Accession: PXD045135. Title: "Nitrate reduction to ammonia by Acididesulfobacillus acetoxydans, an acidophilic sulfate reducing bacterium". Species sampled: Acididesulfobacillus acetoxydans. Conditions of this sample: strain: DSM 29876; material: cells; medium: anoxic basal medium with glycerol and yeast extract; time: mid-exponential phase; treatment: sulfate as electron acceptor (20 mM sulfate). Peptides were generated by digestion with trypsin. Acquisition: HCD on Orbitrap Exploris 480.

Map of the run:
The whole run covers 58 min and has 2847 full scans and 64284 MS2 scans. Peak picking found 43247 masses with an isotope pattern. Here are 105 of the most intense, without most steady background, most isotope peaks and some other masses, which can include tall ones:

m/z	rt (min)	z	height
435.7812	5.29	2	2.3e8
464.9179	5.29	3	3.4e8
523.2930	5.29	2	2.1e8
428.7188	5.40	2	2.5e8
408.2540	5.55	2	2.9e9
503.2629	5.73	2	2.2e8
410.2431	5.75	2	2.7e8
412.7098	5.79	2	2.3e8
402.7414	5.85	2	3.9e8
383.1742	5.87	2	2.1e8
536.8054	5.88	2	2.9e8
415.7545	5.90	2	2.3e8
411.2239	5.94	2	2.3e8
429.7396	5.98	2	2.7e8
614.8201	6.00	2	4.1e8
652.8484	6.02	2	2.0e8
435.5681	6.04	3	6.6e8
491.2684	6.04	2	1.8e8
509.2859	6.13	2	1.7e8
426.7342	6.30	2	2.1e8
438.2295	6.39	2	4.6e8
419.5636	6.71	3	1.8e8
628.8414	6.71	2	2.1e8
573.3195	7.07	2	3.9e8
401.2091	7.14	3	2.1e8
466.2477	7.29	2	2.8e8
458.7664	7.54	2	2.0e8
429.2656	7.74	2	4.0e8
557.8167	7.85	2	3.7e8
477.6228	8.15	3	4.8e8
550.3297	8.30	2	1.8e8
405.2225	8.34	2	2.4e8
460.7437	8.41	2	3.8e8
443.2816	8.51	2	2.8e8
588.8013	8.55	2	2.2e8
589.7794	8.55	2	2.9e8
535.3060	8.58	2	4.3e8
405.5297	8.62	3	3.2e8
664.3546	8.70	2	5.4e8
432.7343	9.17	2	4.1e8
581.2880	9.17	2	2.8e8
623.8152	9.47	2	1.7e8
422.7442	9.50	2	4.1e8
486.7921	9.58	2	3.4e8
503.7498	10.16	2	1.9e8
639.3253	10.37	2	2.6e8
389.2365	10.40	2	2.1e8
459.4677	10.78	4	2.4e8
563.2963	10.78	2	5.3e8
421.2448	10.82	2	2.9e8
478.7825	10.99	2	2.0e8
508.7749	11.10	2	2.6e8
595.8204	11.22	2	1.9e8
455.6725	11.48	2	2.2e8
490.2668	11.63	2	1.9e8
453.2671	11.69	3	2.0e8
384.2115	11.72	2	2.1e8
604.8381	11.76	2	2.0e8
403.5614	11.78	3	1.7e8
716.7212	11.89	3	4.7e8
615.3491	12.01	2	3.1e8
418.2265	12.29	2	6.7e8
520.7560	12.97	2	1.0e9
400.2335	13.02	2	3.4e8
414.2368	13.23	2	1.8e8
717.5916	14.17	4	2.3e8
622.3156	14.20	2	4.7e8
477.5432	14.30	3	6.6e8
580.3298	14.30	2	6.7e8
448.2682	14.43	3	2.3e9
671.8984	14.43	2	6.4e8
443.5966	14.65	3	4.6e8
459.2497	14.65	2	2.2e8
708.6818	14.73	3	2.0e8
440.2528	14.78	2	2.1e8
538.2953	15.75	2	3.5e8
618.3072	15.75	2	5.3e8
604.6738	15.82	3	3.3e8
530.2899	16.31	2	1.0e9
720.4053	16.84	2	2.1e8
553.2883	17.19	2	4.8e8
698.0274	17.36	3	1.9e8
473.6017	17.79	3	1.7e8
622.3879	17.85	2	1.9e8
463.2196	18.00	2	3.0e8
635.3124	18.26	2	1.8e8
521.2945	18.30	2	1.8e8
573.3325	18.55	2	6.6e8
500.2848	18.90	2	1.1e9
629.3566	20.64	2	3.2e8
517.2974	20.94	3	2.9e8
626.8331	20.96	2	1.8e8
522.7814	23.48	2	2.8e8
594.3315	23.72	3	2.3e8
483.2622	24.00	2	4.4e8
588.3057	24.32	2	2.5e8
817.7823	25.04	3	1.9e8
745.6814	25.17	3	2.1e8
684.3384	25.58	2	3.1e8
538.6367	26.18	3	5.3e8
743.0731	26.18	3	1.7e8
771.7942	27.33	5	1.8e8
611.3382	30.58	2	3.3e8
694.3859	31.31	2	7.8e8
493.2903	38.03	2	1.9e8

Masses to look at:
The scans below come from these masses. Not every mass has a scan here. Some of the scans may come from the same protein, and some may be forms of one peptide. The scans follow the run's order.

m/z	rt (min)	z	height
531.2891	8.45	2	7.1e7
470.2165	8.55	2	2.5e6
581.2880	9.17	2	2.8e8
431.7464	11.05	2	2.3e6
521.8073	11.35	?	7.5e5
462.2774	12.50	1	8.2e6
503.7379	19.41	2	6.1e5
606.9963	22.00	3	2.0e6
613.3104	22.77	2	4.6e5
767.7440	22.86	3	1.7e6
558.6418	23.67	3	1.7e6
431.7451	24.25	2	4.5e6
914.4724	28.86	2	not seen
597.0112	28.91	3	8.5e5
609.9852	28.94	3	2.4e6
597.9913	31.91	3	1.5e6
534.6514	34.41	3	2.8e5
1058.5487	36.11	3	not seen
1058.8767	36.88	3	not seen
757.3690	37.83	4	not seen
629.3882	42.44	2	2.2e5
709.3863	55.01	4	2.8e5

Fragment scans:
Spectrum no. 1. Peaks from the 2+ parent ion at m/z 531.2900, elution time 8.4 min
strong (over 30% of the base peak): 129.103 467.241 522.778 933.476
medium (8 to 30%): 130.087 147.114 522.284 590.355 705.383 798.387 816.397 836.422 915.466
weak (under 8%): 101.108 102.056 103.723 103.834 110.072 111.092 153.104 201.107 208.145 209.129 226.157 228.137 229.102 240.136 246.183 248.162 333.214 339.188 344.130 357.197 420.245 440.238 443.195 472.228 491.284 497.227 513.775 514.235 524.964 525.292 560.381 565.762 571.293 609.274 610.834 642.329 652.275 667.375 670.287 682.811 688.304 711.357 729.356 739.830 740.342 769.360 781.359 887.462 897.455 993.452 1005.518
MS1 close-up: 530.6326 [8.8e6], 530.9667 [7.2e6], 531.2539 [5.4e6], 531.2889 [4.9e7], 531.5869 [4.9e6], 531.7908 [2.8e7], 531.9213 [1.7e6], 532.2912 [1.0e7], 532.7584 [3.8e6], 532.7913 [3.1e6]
Fragment assignments: 147.114 (y1) | 246.183 (y2) | 333.214 (y3) | 420.245 (y4) | 491.284 (y5) | 590.355 (y6) | 705.383 (y7) | 836.422 (y8) | 933.476 (y9) | 467.241 (y9(2+)) | 226.157 (b2) | 357.197 (b3) | 472.228 (b4) | 571.293 (b5) | 642.329 (b6) | 729.356 (b7) | 816.397 (b8) | 915.466 (b9) | 129.103 (y1-H2O) | 130.087 (y1-NH3) | 208.145 (b2-H2O) | 209.129 (b2-NH3) | 339.188 (b3-H2O) | 711.357 (b7-H2O) | 798.387 (b8-H2O) | 897.455 (b9-H2O) | 101.108 (a1) | 522.284 (prec-H2O(2+)) | 522.778 (prec-NH3(2+)) | 201.107 (int(PM-CO)) | 229.102 (int(PM)) | 344.130 (int(PMD)) | 443.195 (int(PMDV)) | 514.235 (int(PMDVA))
Call: KPMDVASSVK 99%
Source protein: CoB--CoM heterodisulfide reductase iron-sulfur subunit A 2 (DEACI_0456, A0A8S0XUX4)

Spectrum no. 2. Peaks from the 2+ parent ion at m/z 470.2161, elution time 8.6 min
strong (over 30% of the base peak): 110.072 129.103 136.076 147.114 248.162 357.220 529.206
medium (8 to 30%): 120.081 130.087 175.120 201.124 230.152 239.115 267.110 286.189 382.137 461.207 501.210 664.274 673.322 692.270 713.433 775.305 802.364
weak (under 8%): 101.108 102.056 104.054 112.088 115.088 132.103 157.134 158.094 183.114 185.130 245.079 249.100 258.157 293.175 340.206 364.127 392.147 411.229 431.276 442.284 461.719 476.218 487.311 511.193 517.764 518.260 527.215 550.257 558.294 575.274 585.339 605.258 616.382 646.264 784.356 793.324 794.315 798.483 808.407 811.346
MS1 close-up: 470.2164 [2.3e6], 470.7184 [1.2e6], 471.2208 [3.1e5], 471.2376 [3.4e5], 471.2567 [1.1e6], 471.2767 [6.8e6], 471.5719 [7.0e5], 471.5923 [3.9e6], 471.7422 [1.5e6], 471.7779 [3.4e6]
Fragment assignments: 147.114 (y1) | 248.162 (y2) | 411.229 (y3) | 558.294 (y4) | 673.322 (y5) | 802.364 (y6) | 267.110 (b2) | 382.137 (b3) | 529.206 (b4) | 692.270 (b5) | 793.324 (b6) | 129.103 (y1-H2O) | 130.087 (y1-NH3) | 230.152 (y2-H2O) | 784.356 (y6-H2O) | 249.100 (b2-H2O) | 364.127 (b3-H2O) | 511.193 (b4-H2O) | 775.305 (b6-H2O) | 239.115 (a2) | 501.210 (a4) | 664.274 (a5) | 461.207 (prec-H2O(2+)) | 245.079 (int(ED)) | 392.147 (int(EDF)) | 527.215 (int(DFYT)) | 101.108 (immonium K) | 102.056 (immonium E) | 110.072 (immonium H) | 120.081 (immonium F) | 136.076 (immonium Y)
Call: HEDFYTK 99%
Source protein: CoB--CoM heterodisulfide reductase iron-sulfur subunit A 2 (DEACI_0456, A0A8S0XUX4)

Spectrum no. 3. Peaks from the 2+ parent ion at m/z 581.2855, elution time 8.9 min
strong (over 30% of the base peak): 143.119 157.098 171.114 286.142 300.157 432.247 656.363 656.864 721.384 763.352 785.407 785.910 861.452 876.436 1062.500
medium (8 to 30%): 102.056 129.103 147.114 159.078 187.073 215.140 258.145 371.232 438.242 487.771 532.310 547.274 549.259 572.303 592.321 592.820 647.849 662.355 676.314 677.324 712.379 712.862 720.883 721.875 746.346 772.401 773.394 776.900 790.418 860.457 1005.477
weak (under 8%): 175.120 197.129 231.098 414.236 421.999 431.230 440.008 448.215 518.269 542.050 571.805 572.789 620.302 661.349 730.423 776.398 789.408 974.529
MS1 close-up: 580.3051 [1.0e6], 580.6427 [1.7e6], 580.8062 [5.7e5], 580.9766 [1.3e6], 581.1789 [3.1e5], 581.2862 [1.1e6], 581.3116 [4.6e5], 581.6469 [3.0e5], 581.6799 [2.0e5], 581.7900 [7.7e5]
Fragment assignments: 147.114 (y1) | 432.247 (y4) | 547.274 (y5) | 676.314 (y6) | 763.352 (y7) | 876.436 (y8) | 1005.477 (y9) | 1062.500 (y10) | 157.098 (b2) | 286.142 (b3) | 414.236 (y4-H2O) | 129.103 (a2) | 258.145 (a3) | 300.157 (int(GEI)) | 102.056 (immonium E)
Call: VGEISEDPSTK 99%
Source protein: CoB--CoM heterodisulfide reductase iron-sulfur subunit A 2 (DEACI_0456, A0A8S0XUX4)

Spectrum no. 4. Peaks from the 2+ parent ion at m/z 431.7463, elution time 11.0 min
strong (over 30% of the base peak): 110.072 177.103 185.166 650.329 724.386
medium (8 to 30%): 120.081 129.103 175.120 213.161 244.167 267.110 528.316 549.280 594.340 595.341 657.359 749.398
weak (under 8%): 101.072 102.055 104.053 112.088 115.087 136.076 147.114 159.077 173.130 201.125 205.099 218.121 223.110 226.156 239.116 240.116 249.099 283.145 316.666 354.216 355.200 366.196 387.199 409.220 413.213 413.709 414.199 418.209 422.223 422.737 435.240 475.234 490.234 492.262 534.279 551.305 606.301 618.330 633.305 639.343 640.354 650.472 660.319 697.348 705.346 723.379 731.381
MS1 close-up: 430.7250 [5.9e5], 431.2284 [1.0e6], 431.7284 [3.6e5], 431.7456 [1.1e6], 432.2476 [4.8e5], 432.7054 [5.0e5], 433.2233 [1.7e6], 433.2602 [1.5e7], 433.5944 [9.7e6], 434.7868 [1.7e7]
Fragment assignments: 175.120 (y1) | 435.240 (y3) | 492.262 (y4) | 549.280 (y5) | 650.329 (y6) | 749.398 (y7) | 213.161 (b2) | 418.209 (y3-NH3) | 475.234 (y4-NH3) | 633.305 (y6-NH3) | 316.666 (y6-H2O(2+)) | 731.381 (y7-H2O) | 366.196 (y7-H2O(2+)) | 185.166 (a2) | 422.737 (prec-H2O(2+)) | 112.088 (immonium R-NH3) | 136.076 (immonium Y)
Call: LVTGGPYR 99%
Source protein: Phosphatidylethanolamine N-methyltransferase (DEACI_2016, A0A8S0WGV4)

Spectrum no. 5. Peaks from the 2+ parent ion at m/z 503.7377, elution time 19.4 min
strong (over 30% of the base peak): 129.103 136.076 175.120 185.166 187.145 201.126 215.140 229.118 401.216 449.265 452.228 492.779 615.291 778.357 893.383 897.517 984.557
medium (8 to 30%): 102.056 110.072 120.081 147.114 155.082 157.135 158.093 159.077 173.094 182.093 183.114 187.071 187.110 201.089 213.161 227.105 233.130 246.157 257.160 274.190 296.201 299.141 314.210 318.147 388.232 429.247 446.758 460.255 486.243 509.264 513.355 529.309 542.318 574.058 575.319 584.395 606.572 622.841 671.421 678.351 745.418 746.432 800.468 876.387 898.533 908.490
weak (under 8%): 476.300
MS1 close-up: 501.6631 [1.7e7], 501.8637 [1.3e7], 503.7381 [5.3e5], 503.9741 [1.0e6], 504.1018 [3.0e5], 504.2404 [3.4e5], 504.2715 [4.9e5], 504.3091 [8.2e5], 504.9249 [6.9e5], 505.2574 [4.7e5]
Fragment assignments: 175.120 (y1) | 452.228 (y4) | 615.291 (y5) | 778.357 (y6) | 893.383 (y7) | 229.118 (b2) | 158.093 (y1-NH3) | 201.126 (a2) | 136.076 (immonium Y)
Call: IDYYGYGR 99%
Source protein: CoB--CoM heterodisulfide reductase iron-sulfur subunit A 2 (DEACI_0456, A0A8S0XUX4)
Another precursor seems to contribute: IVTIVSPESAPIKR, 3+, precursor 503.97. Ions: 213.161 (b2) | 314.210 (b3) | 513.355 (y4) | 584.395 (y5) | 671.421 (y6) | 800.468 (y7) | 897.517 (y8) | 984.557 (y9)

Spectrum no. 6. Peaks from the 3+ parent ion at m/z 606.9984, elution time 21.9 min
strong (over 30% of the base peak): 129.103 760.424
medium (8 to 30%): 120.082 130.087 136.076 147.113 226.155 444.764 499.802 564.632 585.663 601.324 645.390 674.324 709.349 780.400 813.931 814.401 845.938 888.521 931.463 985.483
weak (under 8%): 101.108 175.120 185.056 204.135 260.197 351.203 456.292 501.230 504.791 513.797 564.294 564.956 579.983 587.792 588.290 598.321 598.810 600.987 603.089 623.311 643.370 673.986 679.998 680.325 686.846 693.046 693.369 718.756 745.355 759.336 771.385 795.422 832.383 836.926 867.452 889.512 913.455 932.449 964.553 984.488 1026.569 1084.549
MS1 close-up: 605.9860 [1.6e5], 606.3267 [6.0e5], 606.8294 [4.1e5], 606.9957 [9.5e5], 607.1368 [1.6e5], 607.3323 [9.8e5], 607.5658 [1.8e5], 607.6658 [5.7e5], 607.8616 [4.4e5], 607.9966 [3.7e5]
Against scan 1, this peptide measures about 757.41 Da heavier. Shared peaks include scan 1's b2 and y1. Shifted by that mass, divided by the ion's charge: scan 1's y9(2+) to 845.938 (y17(2+) here).
Fragment assignments: 147.113 (y1) | 260.197 (y2) | 645.390 (y7) | 760.424 (y8) | 888.521 (y9) | 444.764 (y9(2+)) | 845.938 (y17(2+)) | 564.294 (y17(3+)) | 226.155 (b2) | 745.355 (b7) | 832.383 (b8) | 931.463 (b9) | 587.792 (b11(2+)) | 623.311 (b12(2+)) | 709.349 (b14(2+)) | 780.400 (b16(2+)) | 836.926 (b17(2+)) | 129.103 (y1-H2O) | 130.087 (y1-NH3) | 867.452 (b9-CH4SO) | 913.455 (b9-H2O) | 771.385 (b16-H2O(2+)) | 101.108 (a1) | 585.663 (prec-CH4SO(3+)) | 600.987 (prec-H2O(3+)) | 601.324 (prec-NH3(3+)) | 564.632 (y17(3+)+i) | 588.290 (b11(2+)+i)
Call: KPM(ox)DVASSVKDATAAALK 99%
Source protein: CoB--CoM heterodisulfide reductase iron-sulfur subunit A 2 (DEACI_0456, A0A8S0XUX4)

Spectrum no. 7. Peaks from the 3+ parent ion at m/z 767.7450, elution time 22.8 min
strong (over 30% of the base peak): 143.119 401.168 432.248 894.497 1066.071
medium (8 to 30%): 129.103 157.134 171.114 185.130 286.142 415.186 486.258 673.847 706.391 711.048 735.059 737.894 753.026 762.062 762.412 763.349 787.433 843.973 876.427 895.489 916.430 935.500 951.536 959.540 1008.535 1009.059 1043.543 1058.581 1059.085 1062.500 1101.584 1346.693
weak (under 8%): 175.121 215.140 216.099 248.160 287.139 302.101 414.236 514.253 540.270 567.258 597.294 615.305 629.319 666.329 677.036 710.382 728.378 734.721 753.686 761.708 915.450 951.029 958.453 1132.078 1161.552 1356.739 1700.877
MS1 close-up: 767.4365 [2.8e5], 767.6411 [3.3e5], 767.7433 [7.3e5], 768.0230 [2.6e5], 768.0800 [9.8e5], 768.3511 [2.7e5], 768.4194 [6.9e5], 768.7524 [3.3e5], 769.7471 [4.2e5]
Against scan 3, this peptide measures about 1139.66 Da heavier. Recurring here: scan 3's y4, y7, y8 and y10.
Fragment assignments: 248.160 (y2) | 432.248 (y4) | 763.349 (y7) | 876.427 (y8) | 1062.500 (y10) | 1161.552 (y11) | 1346.693 (y13) | 673.847 (y13(2+)) | 737.894 (y14(2+)) | 787.433 (y15(2+)) | 843.973 (y16(2+)) | 894.497 (y17(2+)) | 951.029 (y18(2+)) | 1008.535 (y19(2+)) | 1066.071 (y20(2+)) | 711.048 (y20(3+)) | 1101.584 (y21(2+)) | 734.721 (y21(3+)) | 171.114 (b2) | 286.142 (b3) | 401.168 (b4) | 514.253 (b5) | 615.305 (b6) | 728.378 (b7) | 935.500 (b18(2+)) | 129.103 (y1-H2O) | 414.236 (y4-H2O) | 597.294 (b6-H2O) | 710.382 (b7-H2O) | 143.119 (a2) | 486.258 (a5) | 762.062 (prec-NH3(3+)) | 215.140 (int(IT)) | 302.101 (int(ADD)) | 415.186 (int(ADDI)) | 735.059 (y21(3+)+i) | 951.536 (y18(2+)+i)
Call: VADDITLVKGKVGEISEDPSTK 99%
Source protein: CoB--CoM heterodisulfide reductase iron-sulfur subunit A 2 (DEACI_0456, A0A8S0XUX4)

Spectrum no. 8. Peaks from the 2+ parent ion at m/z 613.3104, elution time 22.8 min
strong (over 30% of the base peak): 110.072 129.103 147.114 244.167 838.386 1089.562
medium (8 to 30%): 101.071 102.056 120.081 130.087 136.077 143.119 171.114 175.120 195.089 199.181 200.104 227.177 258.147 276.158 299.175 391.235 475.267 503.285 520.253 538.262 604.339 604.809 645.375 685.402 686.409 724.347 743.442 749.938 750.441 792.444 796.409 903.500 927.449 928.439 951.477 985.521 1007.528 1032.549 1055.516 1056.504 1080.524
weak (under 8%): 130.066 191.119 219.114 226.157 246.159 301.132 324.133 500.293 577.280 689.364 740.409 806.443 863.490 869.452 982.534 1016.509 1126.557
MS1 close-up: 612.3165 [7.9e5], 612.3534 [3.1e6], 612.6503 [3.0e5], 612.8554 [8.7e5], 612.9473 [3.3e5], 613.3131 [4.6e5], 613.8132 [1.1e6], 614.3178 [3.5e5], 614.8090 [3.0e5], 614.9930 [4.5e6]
Fragment assignments: 147.114 (y1) | 244.167 (y2) | 391.235 (y3) | 796.409 (y6) | 927.449 (y7) | 1055.516 (y8) | 1126.557 (y9) | 171.114 (b2) | 299.175 (b3) | 129.103 (y1-H2O) | 130.087 (y1-NH3) | 226.157 (y2-H2O) | 143.119 (a2) | 604.809 (prec-NH3(2+)) | 101.071 (immonium Q) | 120.081 (immonium F) | 136.077 (immonium Y)
Call: VAQMNQYFPK 99%
Source protein: CoB--CoM heterodisulfide reductase iron-sulfur subunit A 2 (DEACI_0456, A0A8S0XUX4)

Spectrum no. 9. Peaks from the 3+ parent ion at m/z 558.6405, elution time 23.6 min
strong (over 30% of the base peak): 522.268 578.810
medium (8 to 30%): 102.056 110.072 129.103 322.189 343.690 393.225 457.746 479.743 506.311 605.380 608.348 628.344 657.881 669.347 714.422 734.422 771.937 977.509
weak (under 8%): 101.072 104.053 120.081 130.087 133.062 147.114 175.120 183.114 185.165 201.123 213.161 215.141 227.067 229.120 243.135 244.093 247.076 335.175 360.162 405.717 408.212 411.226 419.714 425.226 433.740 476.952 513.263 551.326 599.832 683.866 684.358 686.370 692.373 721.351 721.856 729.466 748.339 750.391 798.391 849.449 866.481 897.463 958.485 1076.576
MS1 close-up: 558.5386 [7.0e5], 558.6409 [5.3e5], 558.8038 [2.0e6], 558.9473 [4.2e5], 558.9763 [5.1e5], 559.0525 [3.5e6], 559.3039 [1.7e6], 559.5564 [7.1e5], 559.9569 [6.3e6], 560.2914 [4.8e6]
Fragment assignments: 175.120 (y1) | 551.326 (y9(2+)) | 608.348 (y10(2+)) | 657.881 (y11(2+)) | 714.422 (y12(2+)) | 771.937 (y13(2+)) | 247.076 (b2) | 360.162 (b3) | 599.832 (y10-NH3(2+)) | 102.056 (immonium E) | 104.053 (immonium M)
Call: MDLVNSKELLERAR 90%
Source protein: D-tagatose-1,6-bisphosphate aldolase subunit GatY (DEACI_1561, A0A8S0W2R3)
Another precursor seems to contribute: AIHALVEDQVLEVEPGRNSR, 4+, precursor 558.80. Ions: 322.189 (b3) | 393.225 (b4) | 506.311 (b5) | 605.380 (b6) | 686.370 (y6) | 734.422 (b7) | 849.449 (b8) | 977.509 (b9) | 1076.576 (b10)

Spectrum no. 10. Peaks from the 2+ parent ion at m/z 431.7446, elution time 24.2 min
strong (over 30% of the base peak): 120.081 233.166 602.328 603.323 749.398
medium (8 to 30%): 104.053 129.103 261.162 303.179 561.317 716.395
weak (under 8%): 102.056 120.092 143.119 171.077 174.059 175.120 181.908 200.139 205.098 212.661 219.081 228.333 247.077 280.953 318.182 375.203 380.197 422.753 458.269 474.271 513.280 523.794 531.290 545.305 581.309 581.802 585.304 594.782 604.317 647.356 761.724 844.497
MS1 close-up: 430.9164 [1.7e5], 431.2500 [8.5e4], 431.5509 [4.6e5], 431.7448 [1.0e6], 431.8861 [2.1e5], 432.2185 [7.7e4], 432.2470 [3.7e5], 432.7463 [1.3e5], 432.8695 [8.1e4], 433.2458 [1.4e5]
Fragment assignments: 303.179 (y3) | 545.305 (y5) | 602.328 (y6) | 749.398 (y7) | 375.203 (y7(2+)) | 261.162 (b2) | 318.182 (b3) | 585.304 (y6-NH3) | 233.166 (a2) | 205.098 (int(FG)) | 102.056 (immonium E) | 120.081 (immonium F)
Call: LFGIEGRA 95%
Source protein: D-tagatose-1,6-bisphosphate aldolase subunit GatY (DEACI_1561, A0A8S0W2R3)

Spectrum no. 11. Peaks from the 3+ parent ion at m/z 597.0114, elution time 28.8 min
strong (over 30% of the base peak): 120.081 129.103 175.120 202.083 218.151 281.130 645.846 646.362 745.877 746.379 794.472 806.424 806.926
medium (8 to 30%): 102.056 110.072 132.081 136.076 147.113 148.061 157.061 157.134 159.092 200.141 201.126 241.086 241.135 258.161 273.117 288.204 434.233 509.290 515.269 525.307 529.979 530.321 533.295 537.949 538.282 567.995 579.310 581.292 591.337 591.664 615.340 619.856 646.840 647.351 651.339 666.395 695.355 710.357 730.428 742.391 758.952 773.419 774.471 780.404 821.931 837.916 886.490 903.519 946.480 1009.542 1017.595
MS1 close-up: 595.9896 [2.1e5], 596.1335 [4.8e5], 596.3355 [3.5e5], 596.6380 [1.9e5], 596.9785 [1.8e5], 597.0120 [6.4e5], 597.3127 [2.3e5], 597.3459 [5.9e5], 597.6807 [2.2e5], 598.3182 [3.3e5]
Fragment assignments: 147.113 (y1) | 218.151 (y2) | 533.295 (y5) | 774.471 (y7) | 903.519 (y8) | 666.395 (y12(2+)) | 758.952 (y14(2+)) | 794.472 (y15(2+)) | 567.995 (y16(3+)) | 202.083 (b2) | 273.117 (b3) | 773.419 (b8) | 129.103 (y1-H2O) | 200.141 (y2-H2O) | 201.126 (y2-NH3) | 619.856 (b12-H2O(2+)) | 591.337 (prec-NH3(3+)) | 102.056 (immonium E)
Call: SNAGKTTLLEKLVSEAK 99%
Source protein: Molybdopterin-guanine dinucleotide biosynthesis protein MobB (DEACI_0232, A0A8S0X706)

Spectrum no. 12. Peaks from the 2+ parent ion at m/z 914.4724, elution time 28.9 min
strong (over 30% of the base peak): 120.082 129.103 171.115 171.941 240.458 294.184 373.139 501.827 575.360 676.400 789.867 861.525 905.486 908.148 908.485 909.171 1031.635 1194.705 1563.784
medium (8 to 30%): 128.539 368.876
Fragment assignments: 294.184 (y2) | 575.360 (y5) | 861.525 (y8) | 1031.635 (y10) | 1194.705 (y11) | 373.139 (b3) | 129.103 (y1-H2O) | 171.115 (int(GL)) | 120.082 (immonium F)
Call: ENEFNYGLGKTPAIFK 90%
Source protein: CoB--CoM heterodisulfide reductase iron-sulfur subunit A 2 (DEACI_0456, A0A8S0XUX4)

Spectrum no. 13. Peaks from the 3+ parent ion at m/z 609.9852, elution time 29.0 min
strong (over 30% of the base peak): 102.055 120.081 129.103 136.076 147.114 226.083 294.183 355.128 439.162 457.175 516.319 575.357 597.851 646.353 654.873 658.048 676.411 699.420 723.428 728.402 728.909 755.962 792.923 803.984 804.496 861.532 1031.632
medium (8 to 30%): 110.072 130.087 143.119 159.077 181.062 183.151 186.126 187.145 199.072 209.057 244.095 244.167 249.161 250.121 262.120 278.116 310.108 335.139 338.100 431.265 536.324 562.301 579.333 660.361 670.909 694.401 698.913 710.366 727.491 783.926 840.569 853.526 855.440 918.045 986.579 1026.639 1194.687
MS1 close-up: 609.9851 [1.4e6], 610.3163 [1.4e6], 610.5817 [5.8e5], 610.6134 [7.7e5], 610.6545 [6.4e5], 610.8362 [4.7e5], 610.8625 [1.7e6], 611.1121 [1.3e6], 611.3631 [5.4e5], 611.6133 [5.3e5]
Same neutral mass as scan 12, at another charge and at about the same time. Recurring here: that scan's y2, y5, y8, y10 and y11.
Fragment assignments: 147.114 (y1) | 294.183 (y2) | 575.357 (y5) | 676.411 (y6) | 804.496 (y7) | 861.532 (y8) | 431.265 (y8(2+)) | 1031.632 (y10) | 516.319 (y10(2+)) | 1194.687 (y11) | 597.851 (y11(2+)) | 654.873 (y12(2+)) | 728.402 (y13(2+)) | 792.923 (y14(2+)) | 244.095 (b2) | 129.103 (y1-H2O) | 130.087 (y1-NH3) | 646.353 (y12-NH3(2+)) | 783.926 (y14-H2O(2+)) | 226.083 (b2-H2O) | 355.128 (b3-H2O) | 102.055 (a1) | 186.126 (int(GK)) | 250.121 (int(NY-CO)) | 262.120 (int(FN)) | 278.116 (int(NY)) | 335.139 (int(NYG)) | 120.081 (immonium F) | 136.076 (immonium Y) | 728.909 (y13(2+)+i)
Call: ENEFNYGLGKTPAIFK 99%
Source protein: CoB--CoM heterodisulfide reductase iron-sulfur subunit A 2 (DEACI_0456, A0A8S0XUX4)

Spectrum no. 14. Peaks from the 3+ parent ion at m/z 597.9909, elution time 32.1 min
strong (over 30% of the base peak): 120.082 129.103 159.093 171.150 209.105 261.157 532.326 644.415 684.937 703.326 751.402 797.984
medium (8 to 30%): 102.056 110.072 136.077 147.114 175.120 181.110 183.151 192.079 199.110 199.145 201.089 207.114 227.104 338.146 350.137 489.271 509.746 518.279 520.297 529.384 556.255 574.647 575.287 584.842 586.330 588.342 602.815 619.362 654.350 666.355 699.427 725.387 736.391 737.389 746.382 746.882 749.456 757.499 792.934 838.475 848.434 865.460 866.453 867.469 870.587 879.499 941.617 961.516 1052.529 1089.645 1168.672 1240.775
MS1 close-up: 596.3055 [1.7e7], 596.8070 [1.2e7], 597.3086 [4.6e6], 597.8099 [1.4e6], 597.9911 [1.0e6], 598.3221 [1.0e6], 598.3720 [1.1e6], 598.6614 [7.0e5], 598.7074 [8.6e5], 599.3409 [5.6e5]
Fragment assignments: 147.114 (y1) | 261.157 (y2) | 489.271 (y4) | 588.342 (y5) | 751.402 (y6) | 879.499 (y7) | 1089.645 (y9) | 209.105 (b2) | 338.146 (b3) | 556.255 (b5) | 703.326 (b6) | 602.815 (b10(2+)) | 129.103 (y1-H2O) | 181.110 (a2) | 102.056 (immonium E) | 110.072 (immonium H) | 120.082 (immonium F) | 136.077 (immonium Y)
Call: AHEFAFPLKYVIDNK 99%
Source protein: CoB--CoM heterodisulfide reductase iron-sulfur subunit A 2 (DEACI_0456, A0A8S0XUX4)
Another precursor seems to contribute: VVPEKDALALIDLKIR, 3+, precursor 598.37. Ions: 175.120 (y1) | 199.145 (b2) | 529.384 (y4) | 644.415 (y5) | 757.499 (y6) | 870.587 (y7) | 941.617 (y8) | 1240.775 (y11)

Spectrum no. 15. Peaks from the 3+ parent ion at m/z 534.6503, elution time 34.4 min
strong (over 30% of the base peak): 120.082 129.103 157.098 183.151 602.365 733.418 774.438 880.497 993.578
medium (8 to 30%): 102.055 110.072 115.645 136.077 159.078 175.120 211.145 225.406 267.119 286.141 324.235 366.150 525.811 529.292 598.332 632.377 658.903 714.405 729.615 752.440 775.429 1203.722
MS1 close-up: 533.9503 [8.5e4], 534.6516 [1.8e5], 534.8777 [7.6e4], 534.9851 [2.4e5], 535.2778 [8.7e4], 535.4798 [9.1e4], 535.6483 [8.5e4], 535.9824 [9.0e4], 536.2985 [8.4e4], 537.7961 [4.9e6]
Fragment assignments: 632.377 (y5) | 733.418 (y6) | 880.497 (y7) | 993.578 (y8) | 1203.722 (y10) | 602.365 (y10(2+)) | 658.903 (y11(2+)) | 157.098 (b2) | 286.141 (b3) | 129.103 (a2) | 183.151 (int(LP-CO)) | 211.145 (int(LP)) | 102.055 (immonium E) | 120.082 (immonium F)
Call: VGELPLLFTIRSEK 99%
Source protein: 3-dehydroquinate dehydratase (aroD, A0A8S0WG52)

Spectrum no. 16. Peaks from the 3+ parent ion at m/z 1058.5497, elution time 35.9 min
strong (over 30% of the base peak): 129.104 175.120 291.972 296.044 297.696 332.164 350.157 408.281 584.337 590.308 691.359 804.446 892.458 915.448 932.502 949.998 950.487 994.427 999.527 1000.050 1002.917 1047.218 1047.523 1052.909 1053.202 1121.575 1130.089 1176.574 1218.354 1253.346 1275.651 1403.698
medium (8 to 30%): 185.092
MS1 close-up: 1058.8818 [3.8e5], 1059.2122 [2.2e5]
Fragment assignments: 175.120 (y1) | 590.308 (y5) | 691.359 (y6) | 804.446 (y7) | 932.502 (y8) | 1047.523 (y9) | 1176.574 (y10) | 1275.651 (y11) | 1403.698 (y12) | 1130.089 (y20(2+)) | 584.337 (b6) | 915.448 (b9) | 949.998 (b18(2+)) | 999.527 (b19(2+)) | 1121.575 (b21(2+)) | 185.092 (int(PS))
Call: GKVGEISEDPSTKDLTLQVEDQLTGNIMR 90%
Source protein: CoB--CoM heterodisulfide reductase iron-sulfur subunit A 2 (DEACI_0456, A0A8S0XUX4)

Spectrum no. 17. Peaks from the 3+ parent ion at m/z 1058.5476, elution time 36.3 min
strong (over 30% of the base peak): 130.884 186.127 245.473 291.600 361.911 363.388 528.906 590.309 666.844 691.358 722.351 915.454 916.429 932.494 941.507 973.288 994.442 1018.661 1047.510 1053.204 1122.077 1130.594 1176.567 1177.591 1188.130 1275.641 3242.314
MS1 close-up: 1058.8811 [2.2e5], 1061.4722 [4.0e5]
The same precursor as scan 16 and at about the same time. The peaks in common include that scan's b9, y5, y6, y8, y9, y10 and y11.
Fragment assignments: 590.309 (y5) | 691.358 (y6) | 932.494 (y8) | 1047.510 (y9) | 1176.567 (y10) | 1275.641 (y11) | 186.127 (b2) | 915.454 (b9) | 722.351 (b14(2+))
Call: GKVGEISEDPSTKDLTLQVEDQLTGNIMR 90%
Source protein: CoB--CoM heterodisulfide reductase iron-sulfur subunit A 2 (DEACI_0456, A0A8S0XUX4)

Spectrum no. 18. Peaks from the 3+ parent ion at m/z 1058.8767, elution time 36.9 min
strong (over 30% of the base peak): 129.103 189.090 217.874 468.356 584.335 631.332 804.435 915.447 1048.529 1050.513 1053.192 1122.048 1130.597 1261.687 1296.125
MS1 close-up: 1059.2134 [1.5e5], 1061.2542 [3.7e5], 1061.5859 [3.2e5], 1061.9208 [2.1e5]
Fragment assignments: 804.435 (y7) | 1048.529 (y9) | 1130.597 (y20(2+)) | 1296.125 (y23(2+)) | 584.335 (b6) | 915.447 (b9) | 1122.048 (y20-NH3(2+)) | 1053.192 (prec-NH3(3+))
Call: GKVGEISEDPSTKDLTLQVEDQ(deam)LTGNIMR 30%; GKVGEISEDPSTKDLTLQ(deam)VEDQLTGNIMR 15%
The fragments leave the site open.
Source protein: CoB--CoM heterodisulfide reductase iron-sulfur subunit A 2 (DEACI_0456, A0A8S0XUX4), if the peptide is right

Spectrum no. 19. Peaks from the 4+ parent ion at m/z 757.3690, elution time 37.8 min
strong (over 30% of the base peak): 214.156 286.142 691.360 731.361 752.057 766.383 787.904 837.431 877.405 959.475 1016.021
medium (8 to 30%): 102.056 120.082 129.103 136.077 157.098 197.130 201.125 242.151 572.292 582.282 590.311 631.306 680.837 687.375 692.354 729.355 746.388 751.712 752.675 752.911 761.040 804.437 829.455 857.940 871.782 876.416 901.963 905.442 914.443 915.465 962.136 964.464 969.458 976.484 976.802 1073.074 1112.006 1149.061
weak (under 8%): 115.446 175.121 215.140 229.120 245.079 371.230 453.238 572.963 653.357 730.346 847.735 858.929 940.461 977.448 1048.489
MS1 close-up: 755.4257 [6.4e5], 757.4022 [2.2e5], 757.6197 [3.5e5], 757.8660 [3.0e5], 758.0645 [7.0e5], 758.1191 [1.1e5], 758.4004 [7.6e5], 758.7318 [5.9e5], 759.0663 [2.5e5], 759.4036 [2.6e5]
Fragment assignments: 175.121 (y1) | 590.311 (y5) | 691.360 (y6) | 804.437 (y7) | 1149.061 (y20(2+)) | 766.383 (y20(3+)) | 847.735 (y22(3+)) | 914.443 (y24(3+)) | 976.484 (y26(3+)) | 157.098 (b2) | 286.142 (b3) | 572.292 (b11(2+)) | 876.416 (b16(2+)) | 1112.006 (b20(2+)) | 915.465 (y8-NH3) | 129.103 (a2) | 102.056 (immonium E)
Call: VGEISEDPSTKDLTLQVEDQLTGNIMR plus a calcium ion in place of two protons (+37.947 Da), site not determined 40%
Source protein: CoB--CoM heterodisulfide reductase iron-sulfur subunit A 2 (DEACI_0456, A0A8S0XUX4), if the peptide is right

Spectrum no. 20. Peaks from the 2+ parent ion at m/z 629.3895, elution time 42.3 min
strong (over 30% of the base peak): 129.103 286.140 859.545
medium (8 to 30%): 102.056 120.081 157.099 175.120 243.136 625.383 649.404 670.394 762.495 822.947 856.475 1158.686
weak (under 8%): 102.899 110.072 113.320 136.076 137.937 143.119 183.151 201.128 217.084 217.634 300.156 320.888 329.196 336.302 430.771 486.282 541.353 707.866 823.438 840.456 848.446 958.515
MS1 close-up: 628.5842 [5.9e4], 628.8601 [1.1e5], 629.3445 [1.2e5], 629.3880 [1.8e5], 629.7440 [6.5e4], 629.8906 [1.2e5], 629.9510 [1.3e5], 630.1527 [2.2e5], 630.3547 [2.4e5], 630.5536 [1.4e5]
Compared with scan 15, the neutral mass is about 344.16 Da lighter. The peaks in common include scan 15's b2 and b3. Moved by the same mass: scan 15's y8 to 649.404 (y5 here), y10 to 859.545 (y7 here).
Fragment assignments: 175.120 (y1) | 649.404 (y5) | 762.495 (y6) | 859.545 (y7) | 1158.686 (y10) | 157.099 (b2) | 286.140 (b3) | 129.103 (a2) | 243.136 (int(EL)) | 300.156 (int(GEL)) | 102.056 (immonium E) | 120.081 (immonium F)
Call: VGELPLLFTIR 99%
Source protein: 3-dehydroquinate dehydratase (aroD, A0A8S0WG52)

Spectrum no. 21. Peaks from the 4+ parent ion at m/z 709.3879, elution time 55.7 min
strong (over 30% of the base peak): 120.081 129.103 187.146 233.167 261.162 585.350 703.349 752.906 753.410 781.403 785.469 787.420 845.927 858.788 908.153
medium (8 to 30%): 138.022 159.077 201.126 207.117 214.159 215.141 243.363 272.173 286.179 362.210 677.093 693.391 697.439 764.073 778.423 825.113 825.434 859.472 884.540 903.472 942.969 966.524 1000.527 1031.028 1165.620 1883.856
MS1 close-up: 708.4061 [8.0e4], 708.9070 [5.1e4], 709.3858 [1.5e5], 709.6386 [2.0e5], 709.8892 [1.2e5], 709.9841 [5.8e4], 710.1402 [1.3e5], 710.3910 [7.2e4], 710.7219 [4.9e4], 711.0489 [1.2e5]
Fragment assignments: 272.173 (y2) | 585.350 (y5) | 785.469 (y7) | 884.540 (y8) | 752.906 (y14(2+)) | 781.403 (y15(2+)) | 845.927 (y16(2+)) | 966.524 (y18(2+)) | 1031.028 (y19(2+)) | 787.420 (y22(3+)) | 825.113 (y23(3+)) | 858.788 (y24(3+)) | 261.162 (b2) | 362.210 (b3) | 903.472 (b8) | 233.167 (a2) | 187.146 (int(TL-CO)) | 201.126 (int(TV)) | 215.141 (int(TL)) | 286.179 (int(TLA)) | 120.081 (immonium F) | 753.410 (y14(2+)+i)
Call: IFTLAEVEKIEGAEGDFTVTVKANPR 90%
Source protein: CoB--CoM heterodisulfide reductase iron-sulfur subunit A 2 (DEACI_0456, A0A8S0XUX4)

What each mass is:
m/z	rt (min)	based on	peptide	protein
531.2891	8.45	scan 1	KPMDVASSVK	CoB--CoM heterodisulfide reductase iron-sulfur subunit A 2 (A0A8S0XUX4)
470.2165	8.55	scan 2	HEDFYTK	CoB--CoM heterodisulfide reductase iron-sulfur subunit A 2 (A0A8S0XUX4)
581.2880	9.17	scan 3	VGEISEDPSTK	CoB--CoM heterodisulfide reductase iron-sulfur subunit A 2 (A0A8S0XUX4)
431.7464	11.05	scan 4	LVTGGPYR	Phosphatidylethanolamine N-methyltransferase (A0A8S0WGV4)
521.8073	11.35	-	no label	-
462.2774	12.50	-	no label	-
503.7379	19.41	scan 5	IDYYGYGR	CoB--CoM heterodisulfide reductase iron-sulfur subunit A 2 (A0A8S0XUX4)
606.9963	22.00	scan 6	KPM(ox)DVASSVKDATAAALK	CoB--CoM heterodisulfide reductase iron-sulfur subunit A 2 (A0A8S0XUX4)
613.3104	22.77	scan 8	VAQMNQYFPK	CoB--CoM heterodisulfide reductase iron-sulfur subunit A 2 (A0A8S0XUX4)
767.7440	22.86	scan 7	VADDITLVKGKVGEISEDPSTK	CoB--CoM heterodisulfide reductase iron-sulfur subunit A 2 (A0A8S0XUX4)
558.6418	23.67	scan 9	MDLVNSKELLERAR	D-tagatose-1,6-bisphosphate aldolase subunit GatY (A0A8S0W2R3)
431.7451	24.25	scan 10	LFGIEGRA	D-tagatose-1,6-bisphosphate aldolase subunit GatY (A0A8S0W2R3)
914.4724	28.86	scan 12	ENEFNYGLGKTPAIFK	CoB--CoM heterodisulfide reductase iron-sulfur subunit A 2 (A0A8S0XUX4)
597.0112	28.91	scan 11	SNAGKTTLLEKLVSEAK	Molybdopterin-guanine dinucleotide biosynthesis protein MobB (A0A8S0X706)
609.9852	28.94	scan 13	ENEFNYGLGKTPAIFK	CoB--CoM heterodisulfide reductase iron-sulfur subunit A 2 (A0A8S0XUX4)
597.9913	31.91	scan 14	AHEFAFPLKYVIDNK	CoB--CoM heterodisulfide reductase iron-sulfur subunit A 2 (A0A8S0XUX4)
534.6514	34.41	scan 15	VGELPLLFTIRSEK	aroD
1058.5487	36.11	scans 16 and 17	GKVGEISEDPSTKDLTLQVEDQLTGNIMR	CoB--CoM heterodisulfide reductase iron-sulfur subunit A 2 (A0A8S0XUX4)
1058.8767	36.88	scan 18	GKVGEISEDPSTKDLTLQVEDQ(deam)LTGNIMR (only a guess)	CoB--CoM heterodisulfide reductase iron-sulfur subunit A 2 (A0A8S0XUX4), if the peptide is right
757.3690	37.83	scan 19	VGEISEDPSTKDLTLQVEDQLTGNIMR + a calcium ion in place of two protons (+37.947 Da) (site open) (only a guess)	CoB--CoM heterodisulfide reductase iron-sulfur subunit A 2 (A0A8S0XUX4), if the peptide is right
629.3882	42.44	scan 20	VGELPLLFTIR	aroD
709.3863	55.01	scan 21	IFTLAEVEKIEGAEGDFTVTVKANPR	CoB--CoM heterodisulfide reductase iron-sulfur subunit A 2 (A0A8S0XUX4)

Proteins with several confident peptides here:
- Scans 1, 2, 3, 5, 6, 7, 8, 12, 13, 14, 16, 17 and 21: 11 peptides of CoB--CoM heterodisulfide reductase iron-sulfur subunit A 2 (DEACI_0456, A0A8S0XUX4). These scans cover residues 42-51, 74-99, 120-150, 199-206, 296-340 and 390-407 of its 419 residues. Scans 18 and 19 may belong here too.
- Scans 9 and 10: 2 peptides of D-tagatose-1,6-bisphosphate aldolase subunit GatY (DEACI_1561, A0A8S0W2R3). These scans cover residues 1-14 and 277-284 of its 284 residues.
- Scans 15 and 20: 2 peptides of 3-dehydroquinate dehydratase (aroD, A0A8S0WG52). These scans cover residues 79-92 of its 263 residues.